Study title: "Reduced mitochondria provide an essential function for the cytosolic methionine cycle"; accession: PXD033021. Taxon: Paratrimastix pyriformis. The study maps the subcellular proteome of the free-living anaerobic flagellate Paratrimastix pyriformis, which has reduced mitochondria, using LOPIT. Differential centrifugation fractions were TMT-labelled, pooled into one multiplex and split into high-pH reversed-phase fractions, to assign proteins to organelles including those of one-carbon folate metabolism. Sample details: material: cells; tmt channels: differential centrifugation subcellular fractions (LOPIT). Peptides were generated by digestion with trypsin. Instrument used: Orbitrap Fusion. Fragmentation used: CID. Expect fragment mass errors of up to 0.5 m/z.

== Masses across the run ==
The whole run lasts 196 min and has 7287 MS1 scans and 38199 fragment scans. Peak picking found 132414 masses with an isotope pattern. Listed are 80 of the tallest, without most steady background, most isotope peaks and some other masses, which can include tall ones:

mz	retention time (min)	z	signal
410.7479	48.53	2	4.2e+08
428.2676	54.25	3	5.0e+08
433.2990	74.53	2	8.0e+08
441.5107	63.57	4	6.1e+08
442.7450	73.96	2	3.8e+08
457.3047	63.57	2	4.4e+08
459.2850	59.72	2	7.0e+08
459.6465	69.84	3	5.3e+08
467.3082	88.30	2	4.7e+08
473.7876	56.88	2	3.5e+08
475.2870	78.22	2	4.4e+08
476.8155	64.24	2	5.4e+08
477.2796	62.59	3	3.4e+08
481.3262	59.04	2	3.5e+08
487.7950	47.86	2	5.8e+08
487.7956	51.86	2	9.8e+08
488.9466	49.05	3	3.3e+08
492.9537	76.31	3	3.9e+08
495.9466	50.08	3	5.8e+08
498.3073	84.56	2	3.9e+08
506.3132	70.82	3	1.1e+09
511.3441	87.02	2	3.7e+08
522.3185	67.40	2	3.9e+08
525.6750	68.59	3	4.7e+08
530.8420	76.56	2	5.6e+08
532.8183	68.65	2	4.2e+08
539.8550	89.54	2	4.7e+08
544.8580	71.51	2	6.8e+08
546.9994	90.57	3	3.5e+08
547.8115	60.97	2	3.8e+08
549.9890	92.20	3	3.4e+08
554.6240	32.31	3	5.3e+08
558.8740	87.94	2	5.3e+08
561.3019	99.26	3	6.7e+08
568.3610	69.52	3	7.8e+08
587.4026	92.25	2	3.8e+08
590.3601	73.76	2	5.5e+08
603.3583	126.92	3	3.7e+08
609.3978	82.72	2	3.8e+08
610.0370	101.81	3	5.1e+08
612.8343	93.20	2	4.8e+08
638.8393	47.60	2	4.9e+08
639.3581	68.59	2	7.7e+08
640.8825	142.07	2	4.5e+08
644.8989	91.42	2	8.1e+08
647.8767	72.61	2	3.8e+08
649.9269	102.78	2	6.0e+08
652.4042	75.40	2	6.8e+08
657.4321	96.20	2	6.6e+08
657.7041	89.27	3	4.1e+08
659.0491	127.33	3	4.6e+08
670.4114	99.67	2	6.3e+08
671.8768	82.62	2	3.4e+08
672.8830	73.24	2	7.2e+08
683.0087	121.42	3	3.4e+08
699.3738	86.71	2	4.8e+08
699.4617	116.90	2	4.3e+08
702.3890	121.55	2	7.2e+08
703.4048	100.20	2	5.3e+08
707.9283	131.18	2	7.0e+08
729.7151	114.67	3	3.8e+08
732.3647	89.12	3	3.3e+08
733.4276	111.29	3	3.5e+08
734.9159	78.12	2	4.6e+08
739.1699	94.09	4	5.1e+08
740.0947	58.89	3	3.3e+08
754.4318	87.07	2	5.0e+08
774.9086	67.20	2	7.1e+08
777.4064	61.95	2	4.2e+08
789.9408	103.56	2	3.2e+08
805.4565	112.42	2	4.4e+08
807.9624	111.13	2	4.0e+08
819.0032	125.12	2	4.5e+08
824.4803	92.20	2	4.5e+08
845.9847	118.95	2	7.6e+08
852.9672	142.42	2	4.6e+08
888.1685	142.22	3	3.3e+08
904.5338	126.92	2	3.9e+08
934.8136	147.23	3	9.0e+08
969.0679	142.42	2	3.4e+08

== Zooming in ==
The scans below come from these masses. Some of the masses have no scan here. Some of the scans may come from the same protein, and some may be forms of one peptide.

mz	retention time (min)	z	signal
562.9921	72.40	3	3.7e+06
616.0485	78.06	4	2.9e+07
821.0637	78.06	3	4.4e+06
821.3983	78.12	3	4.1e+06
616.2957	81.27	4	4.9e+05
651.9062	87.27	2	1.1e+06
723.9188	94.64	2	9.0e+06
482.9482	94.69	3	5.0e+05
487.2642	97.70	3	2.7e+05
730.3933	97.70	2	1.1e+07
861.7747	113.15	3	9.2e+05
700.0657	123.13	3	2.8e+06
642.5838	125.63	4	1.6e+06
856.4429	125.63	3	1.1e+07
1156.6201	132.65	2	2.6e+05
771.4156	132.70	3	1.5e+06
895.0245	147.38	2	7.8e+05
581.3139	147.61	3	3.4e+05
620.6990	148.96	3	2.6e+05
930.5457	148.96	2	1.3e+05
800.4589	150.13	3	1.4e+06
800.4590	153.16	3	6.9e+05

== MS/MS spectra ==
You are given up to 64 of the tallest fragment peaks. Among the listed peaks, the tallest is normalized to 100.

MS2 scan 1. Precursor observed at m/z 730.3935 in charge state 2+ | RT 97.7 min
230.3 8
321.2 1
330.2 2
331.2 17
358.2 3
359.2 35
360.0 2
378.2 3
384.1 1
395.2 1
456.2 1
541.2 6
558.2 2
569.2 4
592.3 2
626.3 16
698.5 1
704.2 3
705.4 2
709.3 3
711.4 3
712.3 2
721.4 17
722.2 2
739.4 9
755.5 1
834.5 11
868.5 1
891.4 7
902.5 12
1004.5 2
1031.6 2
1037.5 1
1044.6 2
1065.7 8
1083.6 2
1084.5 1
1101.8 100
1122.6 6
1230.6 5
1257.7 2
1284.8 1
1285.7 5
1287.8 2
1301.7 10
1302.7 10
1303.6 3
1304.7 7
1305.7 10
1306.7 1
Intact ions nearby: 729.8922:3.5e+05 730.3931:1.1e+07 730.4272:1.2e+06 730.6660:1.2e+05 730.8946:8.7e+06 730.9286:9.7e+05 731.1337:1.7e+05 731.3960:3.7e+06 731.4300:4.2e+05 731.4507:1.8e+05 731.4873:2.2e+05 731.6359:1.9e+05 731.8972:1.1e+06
Peptide call: [+229.1629]-EPLGIYYGYR (confident, 99%)
From: Hexosyltransferase (PAPYR_10040, A0ABQ8U6T3)
Interpreted peaks:
230.3 8 ?
321.2 1 ?
330.2 2 ?
331.2 17 a1
358.2 3 ?
359.2 35 b1
360.0 2 ?
378.2 3 y3-NH3
384.1 1 ?
395.2 1 ?
456.2 1 ?
541.2 6 ?
558.2 2 y4
569.2 4 b3
592.3 2 ?
626.3 16 b4
698.5 1 ?
704.2 3 y5-NH3
705.4 2 ?
709.3 3 ?
711.4 3 a5
712.3 2 ?
721.4 17 ?
722.2 2 ?
739.4 9 b5
755.5 1 ?
834.5 11 y6
868.5 1 ?
891.4 7 y7
902.5 12 b6
1004.5 2 y8
1031.6 2 ?
1037.5 1 ?
1044.6 2 ?
1065.7 8 b7
1083.6 2 ?
1084.5 1 ?
1101.8 100 y9
1122.6 6 b8
1230.6 5 ?
1257.7 2 ?
1284.8 1 ?
1285.7 5 b9
1287.8 2 ?
1301.7 10 ?
1302.7 10 ?
1303.6 3 ?
1304.7 7 ?
1305.7 10 ?
1306.7 1 ?

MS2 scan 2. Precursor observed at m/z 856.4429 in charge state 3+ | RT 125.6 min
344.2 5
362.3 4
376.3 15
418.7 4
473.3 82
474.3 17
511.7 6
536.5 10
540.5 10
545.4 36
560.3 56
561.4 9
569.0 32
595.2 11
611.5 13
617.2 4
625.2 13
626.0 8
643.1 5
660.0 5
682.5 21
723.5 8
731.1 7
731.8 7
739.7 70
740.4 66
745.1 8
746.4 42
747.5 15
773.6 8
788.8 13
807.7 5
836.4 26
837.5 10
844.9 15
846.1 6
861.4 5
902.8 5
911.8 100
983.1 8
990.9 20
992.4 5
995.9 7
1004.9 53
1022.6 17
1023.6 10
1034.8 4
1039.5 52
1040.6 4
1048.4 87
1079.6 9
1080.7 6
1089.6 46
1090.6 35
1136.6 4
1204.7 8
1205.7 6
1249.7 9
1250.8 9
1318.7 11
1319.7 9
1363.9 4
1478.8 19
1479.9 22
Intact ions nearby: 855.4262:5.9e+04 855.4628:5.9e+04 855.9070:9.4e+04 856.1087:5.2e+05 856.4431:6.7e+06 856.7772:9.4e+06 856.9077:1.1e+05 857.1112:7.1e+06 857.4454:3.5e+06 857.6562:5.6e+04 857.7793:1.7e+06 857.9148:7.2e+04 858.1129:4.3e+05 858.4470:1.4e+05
Peptide call: [+229.1629]-IHDQIWGGINDPMDWSPK[+229.1629] (confident, 99%)
From: Hexosyltransferase (PAPYR_10040, A0ABQ8U6T3)
Interpreted peaks:
344.2 5 ?
362.3 4 b4++
376.3 15 y1
418.7 4 b5++
473.3 82 y2
474.3 17 y2 M+1
511.7 6 b6++
536.5 10 ?
540.5 10 b7++
545.4 36 y7++
560.3 56 y3
561.4 9 y3 M+1
569.0 32 b8++
595.2 11 b3
611.5 13 ?
617.2 4 ?
625.2 13 b9++
626.0 8 ?
643.1 5 ?
660.0 5 y9++
682.5 21 b10++
723.5 8 b4
731.1 7 b11-H2O++
731.8 7 ?
739.7 70 b11++
740.4 66 ?
745.1 8 y11++
746.4 42 y4
747.5 15 y4 M+1
773.6 8 y12++
788.8 13 b12++
807.7 5 ?
836.4 26 b5
837.5 10 b5 M+1
844.9 15 b13-H2O++
846.1 6 ?
861.4 5 y5
902.8 5 ?
911.8 100 b14++
983.1 8 ?
990.9 20 ?
992.4 5 y6
995.9 7 ?
1004.9 53 b15++
1022.6 17 b6
1023.6 10 b6 M+1
1034.8 4 ?
1039.5 52 ?
1040.6 4 ?
1048.4 87 b16++
1079.6 9 b7
1080.7 6 b7 M+1
1089.6 46 y7
1090.6 35 y7 M+1
1136.6 4 b8
1204.7 8 y8
1205.7 6 y8 M+1
1249.7 9 b9
1250.8 9 b9 M+1
1318.7 11 y9
1319.7 9 y9 M+1
1363.9 4 b10
1478.8 19 b11
1479.9 22 b11 M+1

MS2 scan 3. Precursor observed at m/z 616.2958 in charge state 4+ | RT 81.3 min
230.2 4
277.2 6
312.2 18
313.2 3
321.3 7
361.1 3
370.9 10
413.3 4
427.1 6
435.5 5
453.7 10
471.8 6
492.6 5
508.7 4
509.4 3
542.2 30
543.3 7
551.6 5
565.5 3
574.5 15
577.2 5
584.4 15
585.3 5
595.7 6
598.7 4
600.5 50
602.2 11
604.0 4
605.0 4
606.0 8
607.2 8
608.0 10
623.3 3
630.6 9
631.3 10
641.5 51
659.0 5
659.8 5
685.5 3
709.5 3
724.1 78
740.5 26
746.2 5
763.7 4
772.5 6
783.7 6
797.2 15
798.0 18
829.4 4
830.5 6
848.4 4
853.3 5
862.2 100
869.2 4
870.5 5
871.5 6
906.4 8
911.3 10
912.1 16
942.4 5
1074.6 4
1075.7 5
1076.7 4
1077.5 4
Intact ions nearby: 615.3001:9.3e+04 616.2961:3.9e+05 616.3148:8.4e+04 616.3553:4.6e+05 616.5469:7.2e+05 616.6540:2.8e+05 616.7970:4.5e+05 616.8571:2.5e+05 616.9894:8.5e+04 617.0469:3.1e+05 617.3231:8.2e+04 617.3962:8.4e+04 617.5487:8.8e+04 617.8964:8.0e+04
Peptide call: [+229.1629]-VM[+15.9949]Q[+0.9840]QHNYIGEFEVVDDHR (possible, 40%); or [+229.1629]-VM[+15.9949]QQ[+0.9840]HNYIGEFEVVDDHR (unlikely, 35%); or [+229.1629]-VM[+15.9949]QQHN[+0.9840]YIGEFEVVDDHR (unlikely, 20%)
Too few site-determining ions to place the modification firmly.
From: 40S ribosomal protein S15a (PAPYR_7489, A0ABQ8UJZ8)
Interpreted peaks (top candidate):
230.2 4 ?
277.2 6 ?
312.2 18 y2
313.2 3 ?
321.3 7 ?
361.1 3 ?
370.9 10 y6++
413.3 4 ?
427.1 6 ?
435.5 5 ?
453.7 10 ?
471.8 6 ?
492.6 5 ?
508.7 4 ?
509.4 3 ?
542.2 30 y4
543.3 7 y4 M+1
551.6 5 ?
565.5 3 ?
574.5 15 b7++
577.2 5 ?
584.4 15 ?
585.3 5 ?
595.7 6 ?
598.7 4 ?
600.5 50 ?
602.2 11 y10++
604.0 4 ?
605.0 4 ?
606.0 8 ?
607.2 8 ?
608.0 10 ?
623.3 3 y5-H2O
630.6 9 ?
631.3 10 b8++
641.5 51 y5
659.0 5 ?
659.8 5 ?
685.5 3 ?
709.5 3 ?
724.1 78 b10++
740.5 26 y6
746.2 5 ?
763.7 4 ?
772.5 6 ?
783.7 6 ?
797.2 15 y13++ or b11++
798.0 18 ?
829.4 4 ?
830.5 6 ?
848.4 4 ?
853.3 5 ?
862.2 100 b12++
869.2 4 ?
870.5 5 b5
871.5 6 ?
906.4 8 ?
911.3 10 b13++
912.1 16 ?
942.4 5 ?
1074.6 4 ?
1075.7 5 ?
1076.7 4 ?
1077.5 4 ?

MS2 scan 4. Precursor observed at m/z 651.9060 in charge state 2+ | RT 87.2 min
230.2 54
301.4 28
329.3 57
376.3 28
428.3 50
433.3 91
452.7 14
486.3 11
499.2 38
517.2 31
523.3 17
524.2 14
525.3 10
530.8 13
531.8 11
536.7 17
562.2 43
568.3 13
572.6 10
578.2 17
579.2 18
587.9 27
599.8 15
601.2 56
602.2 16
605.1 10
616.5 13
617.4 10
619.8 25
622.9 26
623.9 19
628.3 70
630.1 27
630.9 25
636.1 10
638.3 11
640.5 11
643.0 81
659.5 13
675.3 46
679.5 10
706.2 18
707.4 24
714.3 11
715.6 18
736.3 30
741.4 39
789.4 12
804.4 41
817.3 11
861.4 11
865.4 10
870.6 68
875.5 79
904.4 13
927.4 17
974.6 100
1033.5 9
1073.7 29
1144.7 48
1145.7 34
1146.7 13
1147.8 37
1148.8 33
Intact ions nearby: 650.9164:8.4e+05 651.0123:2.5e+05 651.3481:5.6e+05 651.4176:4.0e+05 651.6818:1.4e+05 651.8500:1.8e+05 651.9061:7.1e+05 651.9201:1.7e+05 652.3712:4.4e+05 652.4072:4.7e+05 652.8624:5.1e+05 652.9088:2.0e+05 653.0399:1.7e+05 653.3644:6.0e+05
Peptide call: [+229.1629]-VVAELEGK[+229.1629] (confident, 99%)
From: Hexosyltransferase (PAPYR_10040, A0ABQ8U6T3)
Interpreted peaks:
230.2 54 ?
301.4 28 a1
329.3 57 b1
376.3 28 y1
428.3 50 b2
433.3 91 y2
452.7 14 ?
486.3 11 ?
499.2 38 b3
517.2 31 ?
523.3 17 ?
524.2 14 ?
525.3 10 ?
530.8 13 ?
531.8 11 ?
536.7 17 ?
562.2 43 y3
568.3 13 ?
572.6 10 ?
578.2 17 ?
579.2 18 ?
587.9 27 ?
599.8 15 ?
601.2 56 ?
602.2 16 ?
605.1 10 ?
616.5 13 ?
617.4 10 ?
619.8 25 ?
622.9 26 ?
623.9 19 ?
628.3 70 b4
630.1 27 ?
630.9 25 ?
636.1 10 ?
638.3 11 ?
640.5 11 ?
643.0 81 precursor-H2O++
659.5 13 ?
675.3 46 y4
679.5 10 ?
706.2 18 ?
707.4 24 ?
714.3 11 ?
715.6 18 ?
736.3 30 ?
741.4 39 b5
789.4 12 ?
804.4 41 y5
817.3 11 ?
861.4 11 ?
865.4 10 ?
870.6 68 b6
875.5 79 y6
904.4 13 ?
927.4 17 b7
974.6 100 y7
1033.5 9 ?
1073.7 29 ?
1144.7 48 ?
1145.7 34 ?
1146.7 13 ?
1147.8 37 ?
1148.8 33 ?

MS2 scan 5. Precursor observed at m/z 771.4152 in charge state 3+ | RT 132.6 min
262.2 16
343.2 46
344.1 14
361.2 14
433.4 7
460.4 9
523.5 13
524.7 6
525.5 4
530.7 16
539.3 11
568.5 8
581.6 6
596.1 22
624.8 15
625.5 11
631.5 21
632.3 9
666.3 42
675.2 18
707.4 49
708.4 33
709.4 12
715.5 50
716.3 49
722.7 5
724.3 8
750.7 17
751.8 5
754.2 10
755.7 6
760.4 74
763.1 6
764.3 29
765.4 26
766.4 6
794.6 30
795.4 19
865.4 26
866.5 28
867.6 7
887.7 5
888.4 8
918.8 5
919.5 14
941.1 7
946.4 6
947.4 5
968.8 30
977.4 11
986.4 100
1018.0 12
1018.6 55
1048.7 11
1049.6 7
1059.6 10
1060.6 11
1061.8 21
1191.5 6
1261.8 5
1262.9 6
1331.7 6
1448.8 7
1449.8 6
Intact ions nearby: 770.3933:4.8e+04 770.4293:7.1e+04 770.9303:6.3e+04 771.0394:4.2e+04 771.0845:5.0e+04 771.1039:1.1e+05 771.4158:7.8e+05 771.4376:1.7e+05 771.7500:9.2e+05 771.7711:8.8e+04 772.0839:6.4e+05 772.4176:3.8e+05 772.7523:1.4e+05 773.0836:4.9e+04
Peptide call: [+229.1629]-LC[+57.0215]IGGTDIMASVTGPAPVPAR (probable, 90%)
From: Ribosomal protein S5 domain 2-type protein (PAPYR_6352, A0ABQ8UFM7)
Interpreted peaks:
262.2 16 ?
343.2 46 b1 or y3
344.1 14 ?
361.2 14 ?
433.4 7 y9++
460.4 9 ?
523.5 13 ?
524.7 6 ?
525.5 4 ?
530.7 16 ?
539.3 11 y5
568.5 8 ?
581.6 6 ?
596.1 22 ?
624.8 15 ?
625.5 11 ?
631.5 21 b10++
632.3 9 ?
666.3 42 ?
675.2 18 ?
707.4 49 y7
708.4 33 ?
709.4 12 ?
715.5 50 b12-H2O++
716.3 49 ?
722.7 5 ?
724.3 8 b12++
750.7 17 ?
751.8 5 ?
754.2 10 ?
755.7 6 ?
760.4 74 ?
763.1 6 ?
764.3 29 y8
765.4 26 ?
766.4 6 ?
794.6 30 b14-H2O++
795.4 19 ?
865.4 26 y9
866.5 28 ?
867.6 7 ?
887.7 5 ?
888.4 8 ?
918.8 5 ?
919.5 14 ?
941.1 7 ?
946.4 6 b7
947.4 5 ?
968.8 30 ?
977.4 11 ?
986.4 100 ?
1018.0 12 ?
1018.6 55 ?
1048.7 11 ?
1049.6 7 ?
1059.6 10 b8
1060.6 11 b20-H2O++
1061.8 21 ?
1191.5 6 ?
1261.8 5 b10
1262.9 6 ?
1331.7 6 ?
1448.8 7 ?
1449.8 6 ?

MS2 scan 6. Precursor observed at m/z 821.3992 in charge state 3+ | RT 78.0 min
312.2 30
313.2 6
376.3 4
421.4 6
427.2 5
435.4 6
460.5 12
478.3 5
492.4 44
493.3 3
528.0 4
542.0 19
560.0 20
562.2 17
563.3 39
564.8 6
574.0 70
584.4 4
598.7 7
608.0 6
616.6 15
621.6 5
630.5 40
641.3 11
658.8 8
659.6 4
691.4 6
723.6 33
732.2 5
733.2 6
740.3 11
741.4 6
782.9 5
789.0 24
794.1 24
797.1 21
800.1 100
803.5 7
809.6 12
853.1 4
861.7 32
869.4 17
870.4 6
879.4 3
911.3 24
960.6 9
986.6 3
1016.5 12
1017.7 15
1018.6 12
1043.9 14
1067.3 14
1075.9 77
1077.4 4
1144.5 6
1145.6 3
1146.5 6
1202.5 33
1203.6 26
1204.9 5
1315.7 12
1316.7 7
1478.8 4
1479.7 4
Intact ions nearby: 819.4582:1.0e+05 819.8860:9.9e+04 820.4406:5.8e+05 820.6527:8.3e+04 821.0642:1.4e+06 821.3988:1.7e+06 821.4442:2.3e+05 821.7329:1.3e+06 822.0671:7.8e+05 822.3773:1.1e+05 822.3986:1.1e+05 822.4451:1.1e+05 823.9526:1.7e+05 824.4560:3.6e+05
Peptide call: [+229.1629]-VM[+15.9949]QQHNYIGEFEVVDDHR picked at isotope +1 (confident, 98%)
From: 40S ribosomal protein S15a (PAPYR_7489, A0ABQ8UJZ8)
Interpreted peaks:
312.2 30 y2
313.2 6 ?
376.3 4 ?
421.4 6 ?
427.2 5 y3
435.4 6 ?
460.5 12 ?
478.3 5 ?
492.4 44 b6++
493.3 3 ?
528.0 4 ?
542.0 19 ?
560.0 20 ?
562.2 17 ?
563.3 39 ?
564.8 6 ?
574.0 70 b7++
584.4 4 ?
598.7 7 ?
608.0 6 ?
616.6 15 ?
621.6 5 ?
630.5 40 b8++
641.3 11 y5
658.8 8 ?
659.6 4 ?
691.4 6 ?
723.6 33 b10++
732.2 5 ?
733.2 6 ?
740.3 11 y6 or y12++
741.4 6 ?
782.9 5 ?
789.0 24 ?
794.1 24 ?
797.1 21 y13++ or b11++
800.1 100 ?
803.5 7 ?
809.6 12 ?
853.1 4 ?
861.7 32 b12++
869.4 17 y7 or b5
870.4 6 ?
879.4 3 ?
911.3 24 b13++
960.6 9 b14++
986.6 3 ?
1016.5 12 y8
1017.7 15 ?
1018.6 12 ?
1043.9 14 ?
1067.3 14 y17++
1075.9 77 b16++
1077.4 4 ?
1144.5 6 b17++
1145.6 3 ?
1146.5 6 b7
1202.5 33 y10
1203.6 26 y10 M+1
1204.9 5 ?
1315.7 12 y11
1316.7 7 b9
1478.8 4 y12
1479.7 4 y12 M+1

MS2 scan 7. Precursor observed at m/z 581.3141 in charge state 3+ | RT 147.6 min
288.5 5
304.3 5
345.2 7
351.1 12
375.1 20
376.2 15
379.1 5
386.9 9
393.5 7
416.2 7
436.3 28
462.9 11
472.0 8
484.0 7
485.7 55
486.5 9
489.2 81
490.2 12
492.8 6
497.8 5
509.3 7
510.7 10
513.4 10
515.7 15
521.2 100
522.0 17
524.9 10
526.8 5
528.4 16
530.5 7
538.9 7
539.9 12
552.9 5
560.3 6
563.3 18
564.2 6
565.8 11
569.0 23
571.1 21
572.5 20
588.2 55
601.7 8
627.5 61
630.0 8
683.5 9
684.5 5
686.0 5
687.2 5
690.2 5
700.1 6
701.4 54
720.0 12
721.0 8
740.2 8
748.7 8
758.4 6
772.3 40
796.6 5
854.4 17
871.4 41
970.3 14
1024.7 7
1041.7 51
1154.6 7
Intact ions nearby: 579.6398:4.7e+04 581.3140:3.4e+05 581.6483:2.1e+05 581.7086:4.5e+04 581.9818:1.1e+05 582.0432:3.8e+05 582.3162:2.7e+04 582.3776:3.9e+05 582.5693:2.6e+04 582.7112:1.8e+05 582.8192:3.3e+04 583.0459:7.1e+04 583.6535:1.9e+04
Peptide call: MNVLNDALVAIVNAER (confident, 99%)
From: 40S ribosomal protein S15a (PAPYR_7489, A0ABQ8UJZ8)
Interpreted peaks:
288.5 5 ?
304.3 5 ?
345.2 7 b3
351.1 12 y6++
375.1 20 y3
376.2 15 ?
379.1 5 ?
386.9 9 y7++
393.5 7 ?
416.2 7 ?
436.3 28 y8++ or b8++
462.9 11 ?
472.0 8 ?
484.0 7 ?
485.7 55 b9++
486.5 9 ?
489.2 81 y4
490.2 12 y4 M+1
492.8 6 y9++
497.8 5 ?
509.3 7 ?
510.7 10 ?
513.4 10 ?
515.7 15 ?
521.2 100 b10++
522.0 17 ?
524.9 10 ?
526.8 5 ?
528.4 16 y10++
530.5 7 ?
538.9 7 ?
539.9 12 ?
552.9 5 ?
560.3 6 ?
563.3 18 ?
564.2 6 ?
565.8 11 ?
569.0 23 b11-H2O++
571.1 21 y5-NH3
572.5 20 b5
588.2 55 y5
601.7 8 ?
627.5 61 b12++
630.0 8 ?
683.5 9 ?
684.5 5 ?
686.0 5 ?
687.2 5 b6
690.2 5 ?
700.1 6 ?
701.4 54 y6
720.0 12 b14++
721.0 8 ?
740.2 8 ?
748.7 8 ?
758.4 6 b7
772.3 40 y7
796.6 5 ?
854.4 17 b8-NH3 or y8-NH3
871.4 41 y8 or b8
970.3 14 b9
1024.7 7 ?
1041.7 51 b10
1154.6 7 b11

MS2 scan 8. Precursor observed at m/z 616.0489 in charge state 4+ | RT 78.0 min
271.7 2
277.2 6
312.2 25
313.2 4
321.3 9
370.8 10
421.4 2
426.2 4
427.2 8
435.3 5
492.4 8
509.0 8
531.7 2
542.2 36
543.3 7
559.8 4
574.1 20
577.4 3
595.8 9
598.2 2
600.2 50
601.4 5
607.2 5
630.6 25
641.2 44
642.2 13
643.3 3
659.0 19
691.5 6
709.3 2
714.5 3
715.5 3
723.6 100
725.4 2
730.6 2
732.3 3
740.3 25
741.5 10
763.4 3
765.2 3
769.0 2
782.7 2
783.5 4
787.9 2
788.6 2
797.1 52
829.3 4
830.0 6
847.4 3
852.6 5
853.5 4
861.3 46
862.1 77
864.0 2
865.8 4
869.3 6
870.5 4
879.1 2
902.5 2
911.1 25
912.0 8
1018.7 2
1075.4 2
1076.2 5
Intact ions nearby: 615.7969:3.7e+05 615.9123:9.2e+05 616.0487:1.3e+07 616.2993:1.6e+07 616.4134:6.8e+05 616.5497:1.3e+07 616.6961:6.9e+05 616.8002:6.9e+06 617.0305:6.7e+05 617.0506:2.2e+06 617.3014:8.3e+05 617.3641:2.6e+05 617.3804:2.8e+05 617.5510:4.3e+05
Peptide call: [+229.1629]-VM[+15.9949]QQHNYIGEFEVVDDHR (confident, 99%)
From: 40S ribosomal protein S15a (PAPYR_7489, A0ABQ8UJZ8)
Interpreted peaks:
271.7 2 ?
277.2 6 ?
312.2 25 y2
313.2 4 ?
321.3 9 y5++
370.8 10 y6++
421.4 2 ?
426.2 4 ?
427.2 8 y3
435.3 5 ?
492.4 8 b6++
509.0 8 ?
531.7 2 ?
542.2 36 y4
543.3 7 y4 M+1
559.8 4 ?
574.1 20 b7++
577.4 3 ?
595.8 9 ?
598.2 2 ?
600.2 50 ?
601.4 5 ?
607.2 5 ?
630.6 25 b8++
641.2 44 y5
642.2 13 y5 M+1
643.3 3 ?
659.0 19 b9++
691.5 6 ?
709.3 2 ?
714.5 3 ?
715.5 3 ?
723.6 100 b10++
725.4 2 ?
730.6 2 ?
732.3 3 b4
740.3 25 y6 or y12++
741.5 10 ?
763.4 3 ?
765.2 3 ?
769.0 2 ?
782.7 2 ?
783.5 4 ?
787.9 2 ?
788.6 2 ?
797.1 52 y13++ or b11++
829.3 4 ?
830.0 6 ?
847.4 3 ?
852.6 5 ?
853.5 4 ?
861.3 46 b12++
862.1 77 ?
864.0 2 ?
865.8 4 ?
869.3 6 ?
870.5 4 ?
879.1 2 ?
902.5 2 ?
911.1 25 b13++
912.0 8 ?
1018.7 2 ?
1075.4 2 ?
1076.2 5 ?

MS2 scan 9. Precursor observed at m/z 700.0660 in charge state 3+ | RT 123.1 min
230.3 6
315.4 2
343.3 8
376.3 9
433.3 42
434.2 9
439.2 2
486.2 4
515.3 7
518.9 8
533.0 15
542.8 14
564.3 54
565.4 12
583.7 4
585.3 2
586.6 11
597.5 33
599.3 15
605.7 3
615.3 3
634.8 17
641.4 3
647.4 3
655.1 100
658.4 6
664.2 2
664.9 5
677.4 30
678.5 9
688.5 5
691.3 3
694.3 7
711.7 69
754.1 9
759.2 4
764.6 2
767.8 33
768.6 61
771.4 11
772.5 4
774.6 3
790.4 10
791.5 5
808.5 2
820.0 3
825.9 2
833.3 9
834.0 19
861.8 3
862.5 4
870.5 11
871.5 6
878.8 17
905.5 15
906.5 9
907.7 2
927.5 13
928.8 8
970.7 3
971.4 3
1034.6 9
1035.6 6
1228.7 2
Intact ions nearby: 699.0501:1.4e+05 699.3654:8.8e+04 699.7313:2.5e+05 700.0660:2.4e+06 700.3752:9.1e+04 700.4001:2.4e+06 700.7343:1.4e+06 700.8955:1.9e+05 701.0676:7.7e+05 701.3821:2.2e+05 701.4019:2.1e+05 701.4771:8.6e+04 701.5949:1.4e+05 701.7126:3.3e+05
Peptide call: [+229.1629]-IPSMIVGHEDLLMGK[+229.1629] (confident, 99%)
From: Hexosyltransferase (PAPYR_10040, A0ABQ8U6T3)
Interpreted peaks:
230.3 6 ?
315.4 2 ?
343.3 8 b1
376.3 9 y1
433.3 42 y2
434.2 9 y2 M+1
439.2 2 ?
486.2 4 ?
515.3 7 ?
518.9 8 ?
533.0 15 b8++
542.8 14 ?
564.3 54 y3
565.4 12 y3 M+1
583.7 4 ?
585.3 2 ?
586.6 11 ?
597.5 33 b9++
599.3 15 ?
605.7 3 ?
615.3 3 ?
634.8 17 ?
641.4 3 ?
647.4 3 ?
655.1 100 b10++
658.4 6 b4
664.2 2 ?
664.9 5 ?
677.4 30 y4
678.5 9 y4 M+1
688.5 5 ?
691.3 3 ?
694.3 7 ?
711.7 69 b11++
754.1 9 ?
759.2 4 ?
764.6 2 ?
767.8 33 b12++
768.6 61 ?
771.4 11 b5
772.5 4 ?
774.6 3 ?
790.4 10 y5
791.5 5 y5 M+1
808.5 2 ?
820.0 3 ?
825.9 2 ?
833.3 9 b13++
834.0 19 ?
861.8 3 ?
862.5 4 ?
870.5 11 b6
871.5 6 b6 M+1
878.8 17 y14++
905.5 15 y6
906.5 9 y6 M+1
907.7 2 ?
927.5 13 b7
928.8 8 ?
970.7 3 ?
971.4 3 ?
1034.6 9 y7
1035.6 6 y7 M+1
1228.7 2 y9

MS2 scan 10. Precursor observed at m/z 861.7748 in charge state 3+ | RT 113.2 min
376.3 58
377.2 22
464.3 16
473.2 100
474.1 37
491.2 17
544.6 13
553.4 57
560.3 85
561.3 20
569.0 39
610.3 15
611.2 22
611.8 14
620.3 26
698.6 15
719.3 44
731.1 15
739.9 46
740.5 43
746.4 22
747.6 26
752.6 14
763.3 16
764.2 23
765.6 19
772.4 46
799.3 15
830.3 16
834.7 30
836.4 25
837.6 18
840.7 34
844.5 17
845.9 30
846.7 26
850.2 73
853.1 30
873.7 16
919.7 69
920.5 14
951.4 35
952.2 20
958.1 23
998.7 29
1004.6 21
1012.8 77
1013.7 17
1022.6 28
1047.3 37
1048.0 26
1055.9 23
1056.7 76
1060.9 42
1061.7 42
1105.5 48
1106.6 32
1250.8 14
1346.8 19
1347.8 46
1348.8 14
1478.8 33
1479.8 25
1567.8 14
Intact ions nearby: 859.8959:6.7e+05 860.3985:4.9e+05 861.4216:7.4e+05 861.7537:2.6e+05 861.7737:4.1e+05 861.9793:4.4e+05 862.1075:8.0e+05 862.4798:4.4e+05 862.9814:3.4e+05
Compared with scan 2, the neutral mass is about 16.00 Da heavier. Shared peaks include that scan's b6, b8++, b11, b11++, y1, y2, y3 and y4. Moved by the same mass, divided by the ion's charge: that scan's b14++ to 919.7, b15++ to 1012.8, y7 to 1105.5, y7++ to 553.4.
Peptide call: [+229.1629]-IHDQIWGGINDPM[+15.9949]DWSPK[+229.1629] (confident, 99%)
From: Hexosyltransferase (PAPYR_10040, A0ABQ8U6T3)
Interpreted peaks:
376.3 58 y1
377.2 22 ?
464.3 16 ?
473.2 100 y2
474.1 37 y2 M+1
491.2 17 ?
544.6 13 ?
553.4 57 y7++
560.3 85 y3
561.3 20 y3 M+1
569.0 39 b8++
610.3 15 ?
611.2 22 ?
611.8 14 ?
620.3 26 ?
698.6 15 ?
719.3 44 ?
731.1 15 ?
739.9 46 b11++
740.5 43 ?
746.4 22 y4
747.6 26 ?
752.6 14 ?
763.3 16 ?
764.2 23 ?
765.6 19 ?
772.4 46 ?
799.3 15 ?
830.3 16 ?
834.7 30 ?
836.4 25 b5
837.6 18 ?
840.7 34 ?
844.5 17 y5-NH3
845.9 30 ?
846.7 26 ?
850.2 73 ?
853.1 30 b13-H2O++
873.7 16 ?
919.7 69 b14++
920.5 14 ?
951.4 35 ?
952.2 20 ?
958.1 23 ?
998.7 29 ?
1004.6 21 ?
1012.8 77 b15++
1013.7 17 ?
1022.6 28 b6
1047.3 37 ?
1048.0 26 ?
1055.9 23 b16++
1056.7 76 ?
1060.9 42 ?
1061.7 42 ?
1105.5 48 y7
1106.6 32 y7 M+1
1250.8 14 ?
1346.8 19 ?
1347.8 46 ?
1348.8 14 ?
1478.8 33 b11
1479.8 25 b11 M+1
1567.8 14 ?

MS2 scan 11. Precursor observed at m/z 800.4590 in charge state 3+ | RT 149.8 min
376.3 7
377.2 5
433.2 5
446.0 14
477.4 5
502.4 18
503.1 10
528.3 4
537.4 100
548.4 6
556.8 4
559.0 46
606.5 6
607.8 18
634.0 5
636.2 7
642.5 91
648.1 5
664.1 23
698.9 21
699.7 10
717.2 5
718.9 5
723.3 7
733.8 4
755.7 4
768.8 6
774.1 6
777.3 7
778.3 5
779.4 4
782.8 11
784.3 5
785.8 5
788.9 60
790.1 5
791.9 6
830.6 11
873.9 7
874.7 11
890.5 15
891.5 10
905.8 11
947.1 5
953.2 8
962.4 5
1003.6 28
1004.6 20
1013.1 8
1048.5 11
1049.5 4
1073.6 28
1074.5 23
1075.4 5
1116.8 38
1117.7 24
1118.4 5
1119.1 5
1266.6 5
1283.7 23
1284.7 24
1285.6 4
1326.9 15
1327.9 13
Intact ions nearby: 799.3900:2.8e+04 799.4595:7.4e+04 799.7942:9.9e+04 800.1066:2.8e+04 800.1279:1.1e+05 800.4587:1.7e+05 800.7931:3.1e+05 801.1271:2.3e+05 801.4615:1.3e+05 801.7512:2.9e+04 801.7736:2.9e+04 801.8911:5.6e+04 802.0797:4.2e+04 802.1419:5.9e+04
Peptide call: [+229.1629]-VYGDILLLPIPENGQN[+0.9840]GK[+229.1629] (possible, 60%); or other (possible, 40%)
From: Hexosyltransferase (PAPYR_10040, A0ABQ8U6T3), if the peptide is right
Interpreted peaks:
376.3 7 y1
377.2 5 ?
433.2 5 y2
446.0 14 b6++
477.4 5 ?
502.4 18 b7++
503.1 10 ?
528.3 4 ?
537.4 100 y8++
548.4 6 y3
556.8 4 ?
559.0 46 b8++
606.5 6 ?
607.8 18 b9++
634.0 5 ?
636.2 7 ?
642.5 91 y10++
648.1 5 ?
664.1 23 b10++
698.9 21 y11++
699.7 10 ?
717.2 5 ?
718.9 5 ?
723.3 7 ?
733.8 4 ?
755.7 4 y12++
768.8 6 ?
774.1 6 ?
777.3 7 ?
778.3 5 ?
779.4 4 ?
782.8 11 ?
784.3 5 ?
785.8 5 ?
788.9 60 ?
790.1 5 ?
791.9 6 ?
830.6 11 ?
873.9 7 ?
874.7 11 ?
890.5 15 b6
891.5 10 b6 M+1
905.8 11 ?
947.1 5 ?
953.2 8 ?
962.4 5 ?
1003.6 28 b7 or b17-H2O++
1004.6 20 ?
1013.1 8 ?
1048.5 11 ?
1049.5 4 ?
1073.6 28 y8
1074.5 23 y8 M+1
1075.4 5 ?
1116.8 38 b8
1117.7 24 b8 M+1
1118.4 5 ?
1119.1 5 ?
1266.6 5 ?
1283.7 23 y10
1284.7 24 ?
1285.6 4 ?
1326.9 15 b10
1327.9 13 b10 M+1

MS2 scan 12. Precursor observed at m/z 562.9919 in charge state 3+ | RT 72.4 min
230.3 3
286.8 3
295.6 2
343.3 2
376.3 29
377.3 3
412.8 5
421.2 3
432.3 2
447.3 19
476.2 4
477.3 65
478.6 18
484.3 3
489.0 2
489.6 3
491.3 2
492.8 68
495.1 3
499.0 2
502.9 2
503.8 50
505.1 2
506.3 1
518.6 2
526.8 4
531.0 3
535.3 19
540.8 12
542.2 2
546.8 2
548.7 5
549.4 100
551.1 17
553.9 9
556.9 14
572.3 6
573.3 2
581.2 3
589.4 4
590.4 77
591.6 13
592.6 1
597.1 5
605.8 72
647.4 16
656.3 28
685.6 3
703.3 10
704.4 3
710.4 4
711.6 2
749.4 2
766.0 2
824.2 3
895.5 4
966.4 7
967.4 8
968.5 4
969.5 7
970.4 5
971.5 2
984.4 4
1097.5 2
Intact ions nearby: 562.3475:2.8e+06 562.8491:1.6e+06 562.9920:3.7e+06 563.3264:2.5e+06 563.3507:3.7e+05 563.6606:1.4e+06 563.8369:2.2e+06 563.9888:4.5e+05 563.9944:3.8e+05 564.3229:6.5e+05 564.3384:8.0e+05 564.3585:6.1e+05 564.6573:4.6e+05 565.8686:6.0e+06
Peptide call: [+229.1629]-HTLENC[+57.0215]ILTK[+229.1629] (confident, 99%)
From: Ribosomal protein S5 domain 2-type protein (PAPYR_6352, A0ABQ8UFM7)
Interpreted peaks:
230.3 3 ?
286.8 3 ?
295.6 2 ?
343.3 2 ?
376.3 29 y1
377.3 3 y1 M+1
412.8 5 b5++
421.2 3 ?
432.3 2 ?
447.3 19 ?
476.2 4 ?
477.3 65 y2
478.6 18 ?
484.3 3 ?
489.0 2 ?
489.6 3 ?
491.3 2 ?
492.8 68 b6++
495.1 3 ?
499.0 2 ?
502.9 2 ?
503.8 50 ?
505.1 2 ?
506.3 1 ?
518.6 2 ?
526.8 4 ?
531.0 3 ?
535.3 19 ?
540.8 12 ?
542.2 2 ?
546.8 2 ?
548.7 5 ?
549.4 100 b7++
551.1 17 ?
553.9 9 y7++
556.9 14 precursor-H2O+++
572.3 6 y3-H2O
573.3 2 y3-H2O M+1
581.2 3 b3
589.4 4 ?
590.4 77 y3
591.6 13 ?
592.6 1 ?
597.1 5 ?
605.8 72 b8++
647.4 16 b9-H2O++
656.3 28 b9++
685.6 3 ?
703.3 10 y4
704.4 3 y4 M+1
710.4 4 b4
711.6 2 ?
749.4 2 ?
766.0 2 ?
824.2 3 ?
895.5 4 ?
966.4 7 b6-H2O
967.4 8 ?
968.5 4 ?
969.5 7 ?
970.4 5 ?
971.5 2 ?
984.4 4 b6
1097.5 2 b7

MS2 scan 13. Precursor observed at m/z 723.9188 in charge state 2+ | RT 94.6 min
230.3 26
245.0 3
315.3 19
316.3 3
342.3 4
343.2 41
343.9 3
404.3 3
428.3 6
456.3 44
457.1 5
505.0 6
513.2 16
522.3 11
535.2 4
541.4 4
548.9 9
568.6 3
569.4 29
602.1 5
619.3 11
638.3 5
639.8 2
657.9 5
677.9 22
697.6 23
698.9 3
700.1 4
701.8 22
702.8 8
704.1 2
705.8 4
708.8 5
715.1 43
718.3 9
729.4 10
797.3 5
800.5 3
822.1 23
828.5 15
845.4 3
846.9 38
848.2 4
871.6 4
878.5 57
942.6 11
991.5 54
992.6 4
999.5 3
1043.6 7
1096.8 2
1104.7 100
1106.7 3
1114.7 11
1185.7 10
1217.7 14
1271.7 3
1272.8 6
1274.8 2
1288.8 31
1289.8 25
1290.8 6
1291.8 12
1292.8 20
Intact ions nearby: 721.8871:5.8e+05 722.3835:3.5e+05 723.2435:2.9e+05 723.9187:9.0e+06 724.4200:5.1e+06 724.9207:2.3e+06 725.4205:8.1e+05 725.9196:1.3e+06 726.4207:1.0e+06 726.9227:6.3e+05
Peptide call: [+229.1629]-ILIC[+57.0215]VNTAASR (confident, 99%)
From: Hexosyltransferase (PAPYR_10040, A0ABQ8U6T3)
Interpreted peaks:
230.3 26 ?
245.0 3 ?
315.3 19 a1
316.3 3 ?
342.3 4 ?
343.2 41 b1
343.9 3 ?
404.3 3 y4
428.3 6 a2
456.3 44 b2
457.1 5 ?
505.0 6 ?
513.2 16 ?
522.3 11 ?
535.2 4 ?
541.4 4 a3
548.9 9 ?
568.6 3 ?
569.4 29 b3
602.1 5 ?
619.3 11 y6
638.3 5 ?
639.8 2 ?
657.9 5 ?
677.9 22 ?
697.6 23 ?
698.9 3 ?
700.1 4 ?
701.8 22 ?
702.8 8 ?
704.1 2 ?
705.8 4 ?
708.8 5 ?
715.1 43 precursor-H2O++
718.3 9 y7
729.4 10 b4
797.3 5 ?
800.5 3 ?
822.1 23 ?
828.5 15 b5
845.4 3 ?
846.9 38 ?
848.2 4 ?
871.6 4 ?
878.5 57 y8
942.6 11 b6
991.5 54 y9
992.6 4 y9 M+1
999.5 3 ?
1043.6 7 b7
1096.8 2 ?
1104.7 100 y10
1106.7 3 ?
1114.7 11 b8
1185.7 10 b9
1217.7 14 ?
1271.7 3 ?
1272.8 6 b10
1274.8 2 ?
1288.8 31 ?
1289.8 25 ?
1290.8 6 ?
1291.8 12 ?
1292.8 20 ?

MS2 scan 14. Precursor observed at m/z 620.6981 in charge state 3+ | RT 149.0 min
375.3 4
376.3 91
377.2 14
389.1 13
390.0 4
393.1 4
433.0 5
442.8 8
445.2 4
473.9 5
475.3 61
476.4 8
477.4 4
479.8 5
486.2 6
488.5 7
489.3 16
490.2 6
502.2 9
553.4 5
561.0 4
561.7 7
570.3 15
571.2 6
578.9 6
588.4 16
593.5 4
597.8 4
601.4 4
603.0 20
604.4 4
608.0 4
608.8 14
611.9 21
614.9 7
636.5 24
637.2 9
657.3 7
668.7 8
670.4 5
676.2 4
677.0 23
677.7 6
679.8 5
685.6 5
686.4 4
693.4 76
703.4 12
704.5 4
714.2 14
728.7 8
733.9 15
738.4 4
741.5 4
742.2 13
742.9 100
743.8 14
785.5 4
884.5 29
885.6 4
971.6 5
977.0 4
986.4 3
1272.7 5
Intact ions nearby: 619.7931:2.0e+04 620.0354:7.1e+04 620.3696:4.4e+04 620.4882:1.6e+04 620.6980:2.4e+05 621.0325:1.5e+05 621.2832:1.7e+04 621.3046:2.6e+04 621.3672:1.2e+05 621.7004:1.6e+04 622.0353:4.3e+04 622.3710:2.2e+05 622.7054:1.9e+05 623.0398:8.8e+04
Peptide call: [+229.1629]-AGWLAGVSWDLVK[+229.1629] (confident, 99%)
From: Hexosyltransferase (PAPYR_10040, A0ABQ8U6T3)
Interpreted peaks:
375.3 4 ?
376.3 91 y1
377.2 14 y1 M+1
389.1 13 ?
390.0 4 ?
393.1 4 ?
433.0 5 ?
442.8 8 b7++
445.2 4 y5++
473.9 5 ?
475.3 61 y2
476.4 8 y2 M+1
477.4 4 ?
479.8 5 ?
486.2 6 ?
488.5 7 ?
489.3 16 ?
490.2 6 ?
502.2 9 ?
553.4 5 ?
561.0 4 ?
561.7 7 ?
570.3 15 b9-H2O++
571.2 6 ?
578.9 6 ?
588.4 16 y3
593.5 4 ?
597.8 4 ?
601.4 4 ?
603.0 20 ?
604.4 4 ?
608.0 4 ?
608.8 14 ?
611.9 21 ?
614.9 7 ?
636.5 24 ?
637.2 9 b10++
657.3 7 b4
668.7 8 ?
670.4 5 ?
676.2 4 ?
677.0 23 ?
677.7 6 ?
679.8 5 ?
685.6 5 ?
686.4 4 ?
693.4 76 b11++
703.4 12 y4
704.5 4 y4 M+1
714.2 14 ?
728.7 8 ?
733.9 15 b12-H2O++
738.4 4 ?
741.5 4 ?
742.2 13 ?
742.9 100 b12++
743.8 14 ?
785.5 4 b6
884.5 29 b7
885.6 4 b7 M+1
971.6 5 b8
977.0 4 ?
986.4 3 ?
1272.7 5 b10

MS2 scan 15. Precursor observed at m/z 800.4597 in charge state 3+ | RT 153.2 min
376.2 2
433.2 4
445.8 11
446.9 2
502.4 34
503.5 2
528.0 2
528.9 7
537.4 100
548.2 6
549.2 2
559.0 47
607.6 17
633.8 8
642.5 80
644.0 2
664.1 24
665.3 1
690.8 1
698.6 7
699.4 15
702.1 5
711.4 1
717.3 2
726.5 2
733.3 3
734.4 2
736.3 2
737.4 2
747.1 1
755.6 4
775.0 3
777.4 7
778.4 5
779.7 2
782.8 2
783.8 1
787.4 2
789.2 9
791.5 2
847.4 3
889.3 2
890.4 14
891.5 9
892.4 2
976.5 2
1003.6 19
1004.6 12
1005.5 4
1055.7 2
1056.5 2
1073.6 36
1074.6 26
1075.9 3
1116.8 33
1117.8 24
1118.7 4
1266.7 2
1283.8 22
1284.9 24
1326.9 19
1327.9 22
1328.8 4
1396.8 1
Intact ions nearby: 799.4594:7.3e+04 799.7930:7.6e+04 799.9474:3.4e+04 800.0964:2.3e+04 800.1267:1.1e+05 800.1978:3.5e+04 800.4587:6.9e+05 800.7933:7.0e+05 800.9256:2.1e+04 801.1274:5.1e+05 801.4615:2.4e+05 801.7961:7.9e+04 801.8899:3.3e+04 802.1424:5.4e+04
Peptide call: [+229.1629]-VYGDILLLPIPENGQN[+0.9840]GK[+229.1629] (probable, 95%)
From: Hexosyltransferase (PAPYR_10040, A0ABQ8U6T3)
Interpreted peaks:
376.2 2 y1
433.2 4 y2
445.8 11 b6++
446.9 2 ?
502.4 34 b7++
503.5 2 ?
528.0 2 ?
528.9 7 ?
537.4 100 y8++
548.2 6 y3
549.2 2 ?
559.0 47 b8++
607.6 17 b9++
633.8 8 ?
642.5 80 y10++
644.0 2 ?
664.1 24 b10++
665.3 1 ?
690.8 1 ?
698.6 7 ?
699.4 15 ?
702.1 5 ?
711.4 1 ?
717.3 2 ?
726.5 2 ?
733.3 3 y5
734.4 2 y5 M+1
736.3 2 ?
737.4 2 ?
747.1 1 ?
755.6 4 y12++
775.0 3 ?
777.4 7 b5
778.4 5 ?
779.7 2 ?
782.8 2 ?
783.8 1 ?
787.4 2 ?
789.2 9 ?
791.5 2 ?
847.4 3 y6
889.3 2 ?
890.4 14 b6
891.5 9 b6 M+1
892.4 2 ?
976.5 2 ?
1003.6 19 b7
1004.6 12 b7 M+1
1005.5 4 ?
1055.7 2 ?
1056.5 2 y8-NH3
1073.6 36 y8
1074.6 26 y8 M+1
1075.9 3 ?
1116.8 33 b8
1117.8 24 b8 M+1
1118.7 4 ?
1266.7 2 ?
1283.8 22 y10
1284.9 24 ?
1326.9 19 b10
1327.9 22 ?
1328.8 4 ?
1396.8 1 y11

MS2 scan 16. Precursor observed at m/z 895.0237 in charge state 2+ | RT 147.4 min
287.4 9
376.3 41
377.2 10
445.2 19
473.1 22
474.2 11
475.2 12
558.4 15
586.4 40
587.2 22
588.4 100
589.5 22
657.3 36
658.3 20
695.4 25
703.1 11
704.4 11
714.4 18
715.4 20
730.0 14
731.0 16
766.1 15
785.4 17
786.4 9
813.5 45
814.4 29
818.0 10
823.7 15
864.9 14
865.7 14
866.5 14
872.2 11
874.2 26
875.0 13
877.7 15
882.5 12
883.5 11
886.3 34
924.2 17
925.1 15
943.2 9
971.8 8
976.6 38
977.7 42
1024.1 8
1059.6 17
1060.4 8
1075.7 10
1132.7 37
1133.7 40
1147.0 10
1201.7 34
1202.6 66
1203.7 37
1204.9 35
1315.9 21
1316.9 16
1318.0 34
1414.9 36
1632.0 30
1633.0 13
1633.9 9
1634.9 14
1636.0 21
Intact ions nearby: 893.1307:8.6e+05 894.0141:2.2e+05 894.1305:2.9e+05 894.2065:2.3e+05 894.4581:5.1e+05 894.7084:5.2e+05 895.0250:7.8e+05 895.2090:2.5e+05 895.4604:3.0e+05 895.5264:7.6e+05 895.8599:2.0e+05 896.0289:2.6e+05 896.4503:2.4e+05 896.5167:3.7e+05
Relative to scan 14, this peptide measures about 71.04 Da lighter. Shared peaks include scan 14's y1, y2 and y3. Moved by the same mass: that scan's b4 to 586.4 (b3 here), b6 to 714.4 (b5 here), b7 to 813.5 (b6 here), b10 to 1201.7 (b9 here).
Peptide call: [+229.1629]-GWLAGVSWDLVK[+229.1629] (confident, 99%)
From: Hexosyltransferase (PAPYR_10040, A0ABQ8U6T3)
Interpreted peaks:
287.4 9 ?
376.3 41 y1
377.2 10 y1 M+1
445.2 19 a2
473.1 22 b2
474.2 11 ?
475.2 12 y2
558.4 15 a3
586.4 40 b3
587.2 22 ?
588.4 100 y3
589.5 22 y3 M+1
657.3 36 b4
658.3 20 b4 M+1
695.4 25 ?
703.1 11 ?
704.4 11 ?
714.4 18 b5
715.4 20 ?
730.0 14 ?
731.0 16 ?
766.1 15 ?
785.4 17 a6
786.4 9 ?
813.5 45 b6
814.4 29 b6 M+1
818.0 10 ?
823.7 15 ?
864.9 14 ?
865.7 14 ?
866.5 14 ?
872.2 11 ?
874.2 26 ?
875.0 13 ?
877.7 15 ?
882.5 12 b7-H2O
883.5 11 ?
886.3 34 precursor-H2O++
924.2 17 ?
925.1 15 ?
943.2 9 ?
971.8 8 ?
976.6 38 y6
977.7 42 ?
1024.1 8 ?
1059.6 17 ?
1060.4 8 ?
1075.7 10 y7
1132.7 37 y8
1133.7 40 ?
1147.0 10 ?
1201.7 34 b9
1202.6 66 ?
1203.7 37 y9
1204.9 35 ?
1315.9 21 ?
1316.9 16 ?
1318.0 34 ?
1414.9 36 ?
1632.0 30 ?
1633.0 13 ?
1633.9 9 ?
1634.9 14 ?
1636.0 21 ?

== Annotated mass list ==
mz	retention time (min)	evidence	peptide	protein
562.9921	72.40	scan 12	[+229.1629]-HTLENC[+57.0215]ILTK[+229.1629]	Ribosomal protein S5 domain 2-type protein (A0ABQ8UFM7)
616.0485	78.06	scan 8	[+229.1629]-VM[+15.9949]QQHNYIGEFEVVDDHR	40S ribosomal protein S15a (A0ABQ8UJZ8)
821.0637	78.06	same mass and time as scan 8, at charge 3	[+229.1629]-VM[+15.9949]QQHNYIGEFEVVDDHR	40S ribosomal protein S15a (A0ABQ8UJZ8)
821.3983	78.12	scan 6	[+229.1629]-VM[+15.9949]QQHNYIGEFEVVDDHR picked at isotope +1	40S ribosomal protein S15a (A0ABQ8UJZ8)
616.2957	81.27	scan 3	[+229.1629]-VM[+15.9949]Q[+0.9840]QHNYIGEFEVVDDHR (site uncertain)	40S ribosomal protein S15a (A0ABQ8UJZ8)
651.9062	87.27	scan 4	[+229.1629]-VVAELEGK[+229.1629]	Hexosyltransferase (A0ABQ8U6T3)
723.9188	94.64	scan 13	[+229.1629]-ILIC[+57.0215]VNTAASR	Hexosyltransferase (A0ABQ8U6T3)
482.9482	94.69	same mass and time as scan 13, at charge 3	[+229.1629]-ILIC[+57.0215]VNTAASR	Hexosyltransferase (A0ABQ8U6T3)
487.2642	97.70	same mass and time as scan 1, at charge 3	[+229.1629]-EPLGIYYGYR	Hexosyltransferase (A0ABQ8U6T3)
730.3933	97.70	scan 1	[+229.1629]-EPLGIYYGYR	Hexosyltransferase (A0ABQ8U6T3)
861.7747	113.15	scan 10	[+229.1629]-IHDQIWGGINDPM[+15.9949]DWSPK[+229.1629]	Hexosyltransferase (A0ABQ8U6T3)
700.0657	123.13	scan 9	[+229.1629]-IPSMIVGHEDLLMGK[+229.1629]	Hexosyltransferase (A0ABQ8U6T3)
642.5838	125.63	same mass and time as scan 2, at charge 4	[+229.1629]-IHDQIWGGINDPMDWSPK[+229.1629]	Hexosyltransferase (A0ABQ8U6T3)
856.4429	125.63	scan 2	[+229.1629]-IHDQIWGGINDPMDWSPK[+229.1629]	Hexosyltransferase (A0ABQ8U6T3)
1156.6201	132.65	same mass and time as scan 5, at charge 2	[+229.1629]-LC[+57.0215]IGGTDIMASVTGPAPVPAR	Ribosomal protein S5 domain 2-type protein (A0ABQ8UFM7)
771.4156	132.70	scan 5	[+229.1629]-LC[+57.0215]IGGTDIMASVTGPAPVPAR	Ribosomal protein S5 domain 2-type protein (A0ABQ8UFM7)
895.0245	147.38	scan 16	[+229.1629]-GWLAGVSWDLVK[+229.1629]	Hexosyltransferase (A0ABQ8U6T3)
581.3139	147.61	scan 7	MNVLNDALVAIVNAER	40S ribosomal protein S15a (A0ABQ8UJZ8)
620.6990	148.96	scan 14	[+229.1629]-AGWLAGVSWDLVK[+229.1629]	Hexosyltransferase (A0ABQ8U6T3)
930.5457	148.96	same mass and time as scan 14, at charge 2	[+229.1629]-AGWLAGVSWDLVK[+229.1629]	Hexosyltransferase (A0ABQ8U6T3)
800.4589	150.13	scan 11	[+229.1629]-VYGDILLLPIPENGQN[+0.9840]GK[+229.1629] (uncertain)	Hexosyltransferase (A0ABQ8U6T3), if the peptide is right
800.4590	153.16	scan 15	[+229.1629]-VYGDILLLPIPENGQN[+0.9840]GK[+229.1629]	Hexosyltransferase (A0ABQ8U6T3)

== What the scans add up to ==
- Scans 1, 2, 4, 9, 10, 13, 14, 15 and 16: 8 peptides of Hexosyltransferase (PAPYR_10040, A0ABQ8U6T3). These scans cover residues 86-96, 160-177, 210-227, 233-245, 253-267 and 287-304 of its 344 residues. Scan 11 may belong here too.
- Scans 3, 6, 7 and 8: 2 peptides of 40S ribosomal protein S15a (PAPYR_7489, A0ABQ8UJZ8). These scans cover residues 4-19 and 40-57 of its 130 residues.
- Scans 5 and 12: 2 peptides of Ribosomal protein S5 domain 2-type protein (PAPYR_6352, A0ABQ8UFM7). These scans cover residues 21-41 and 75-84 of its 248 residues.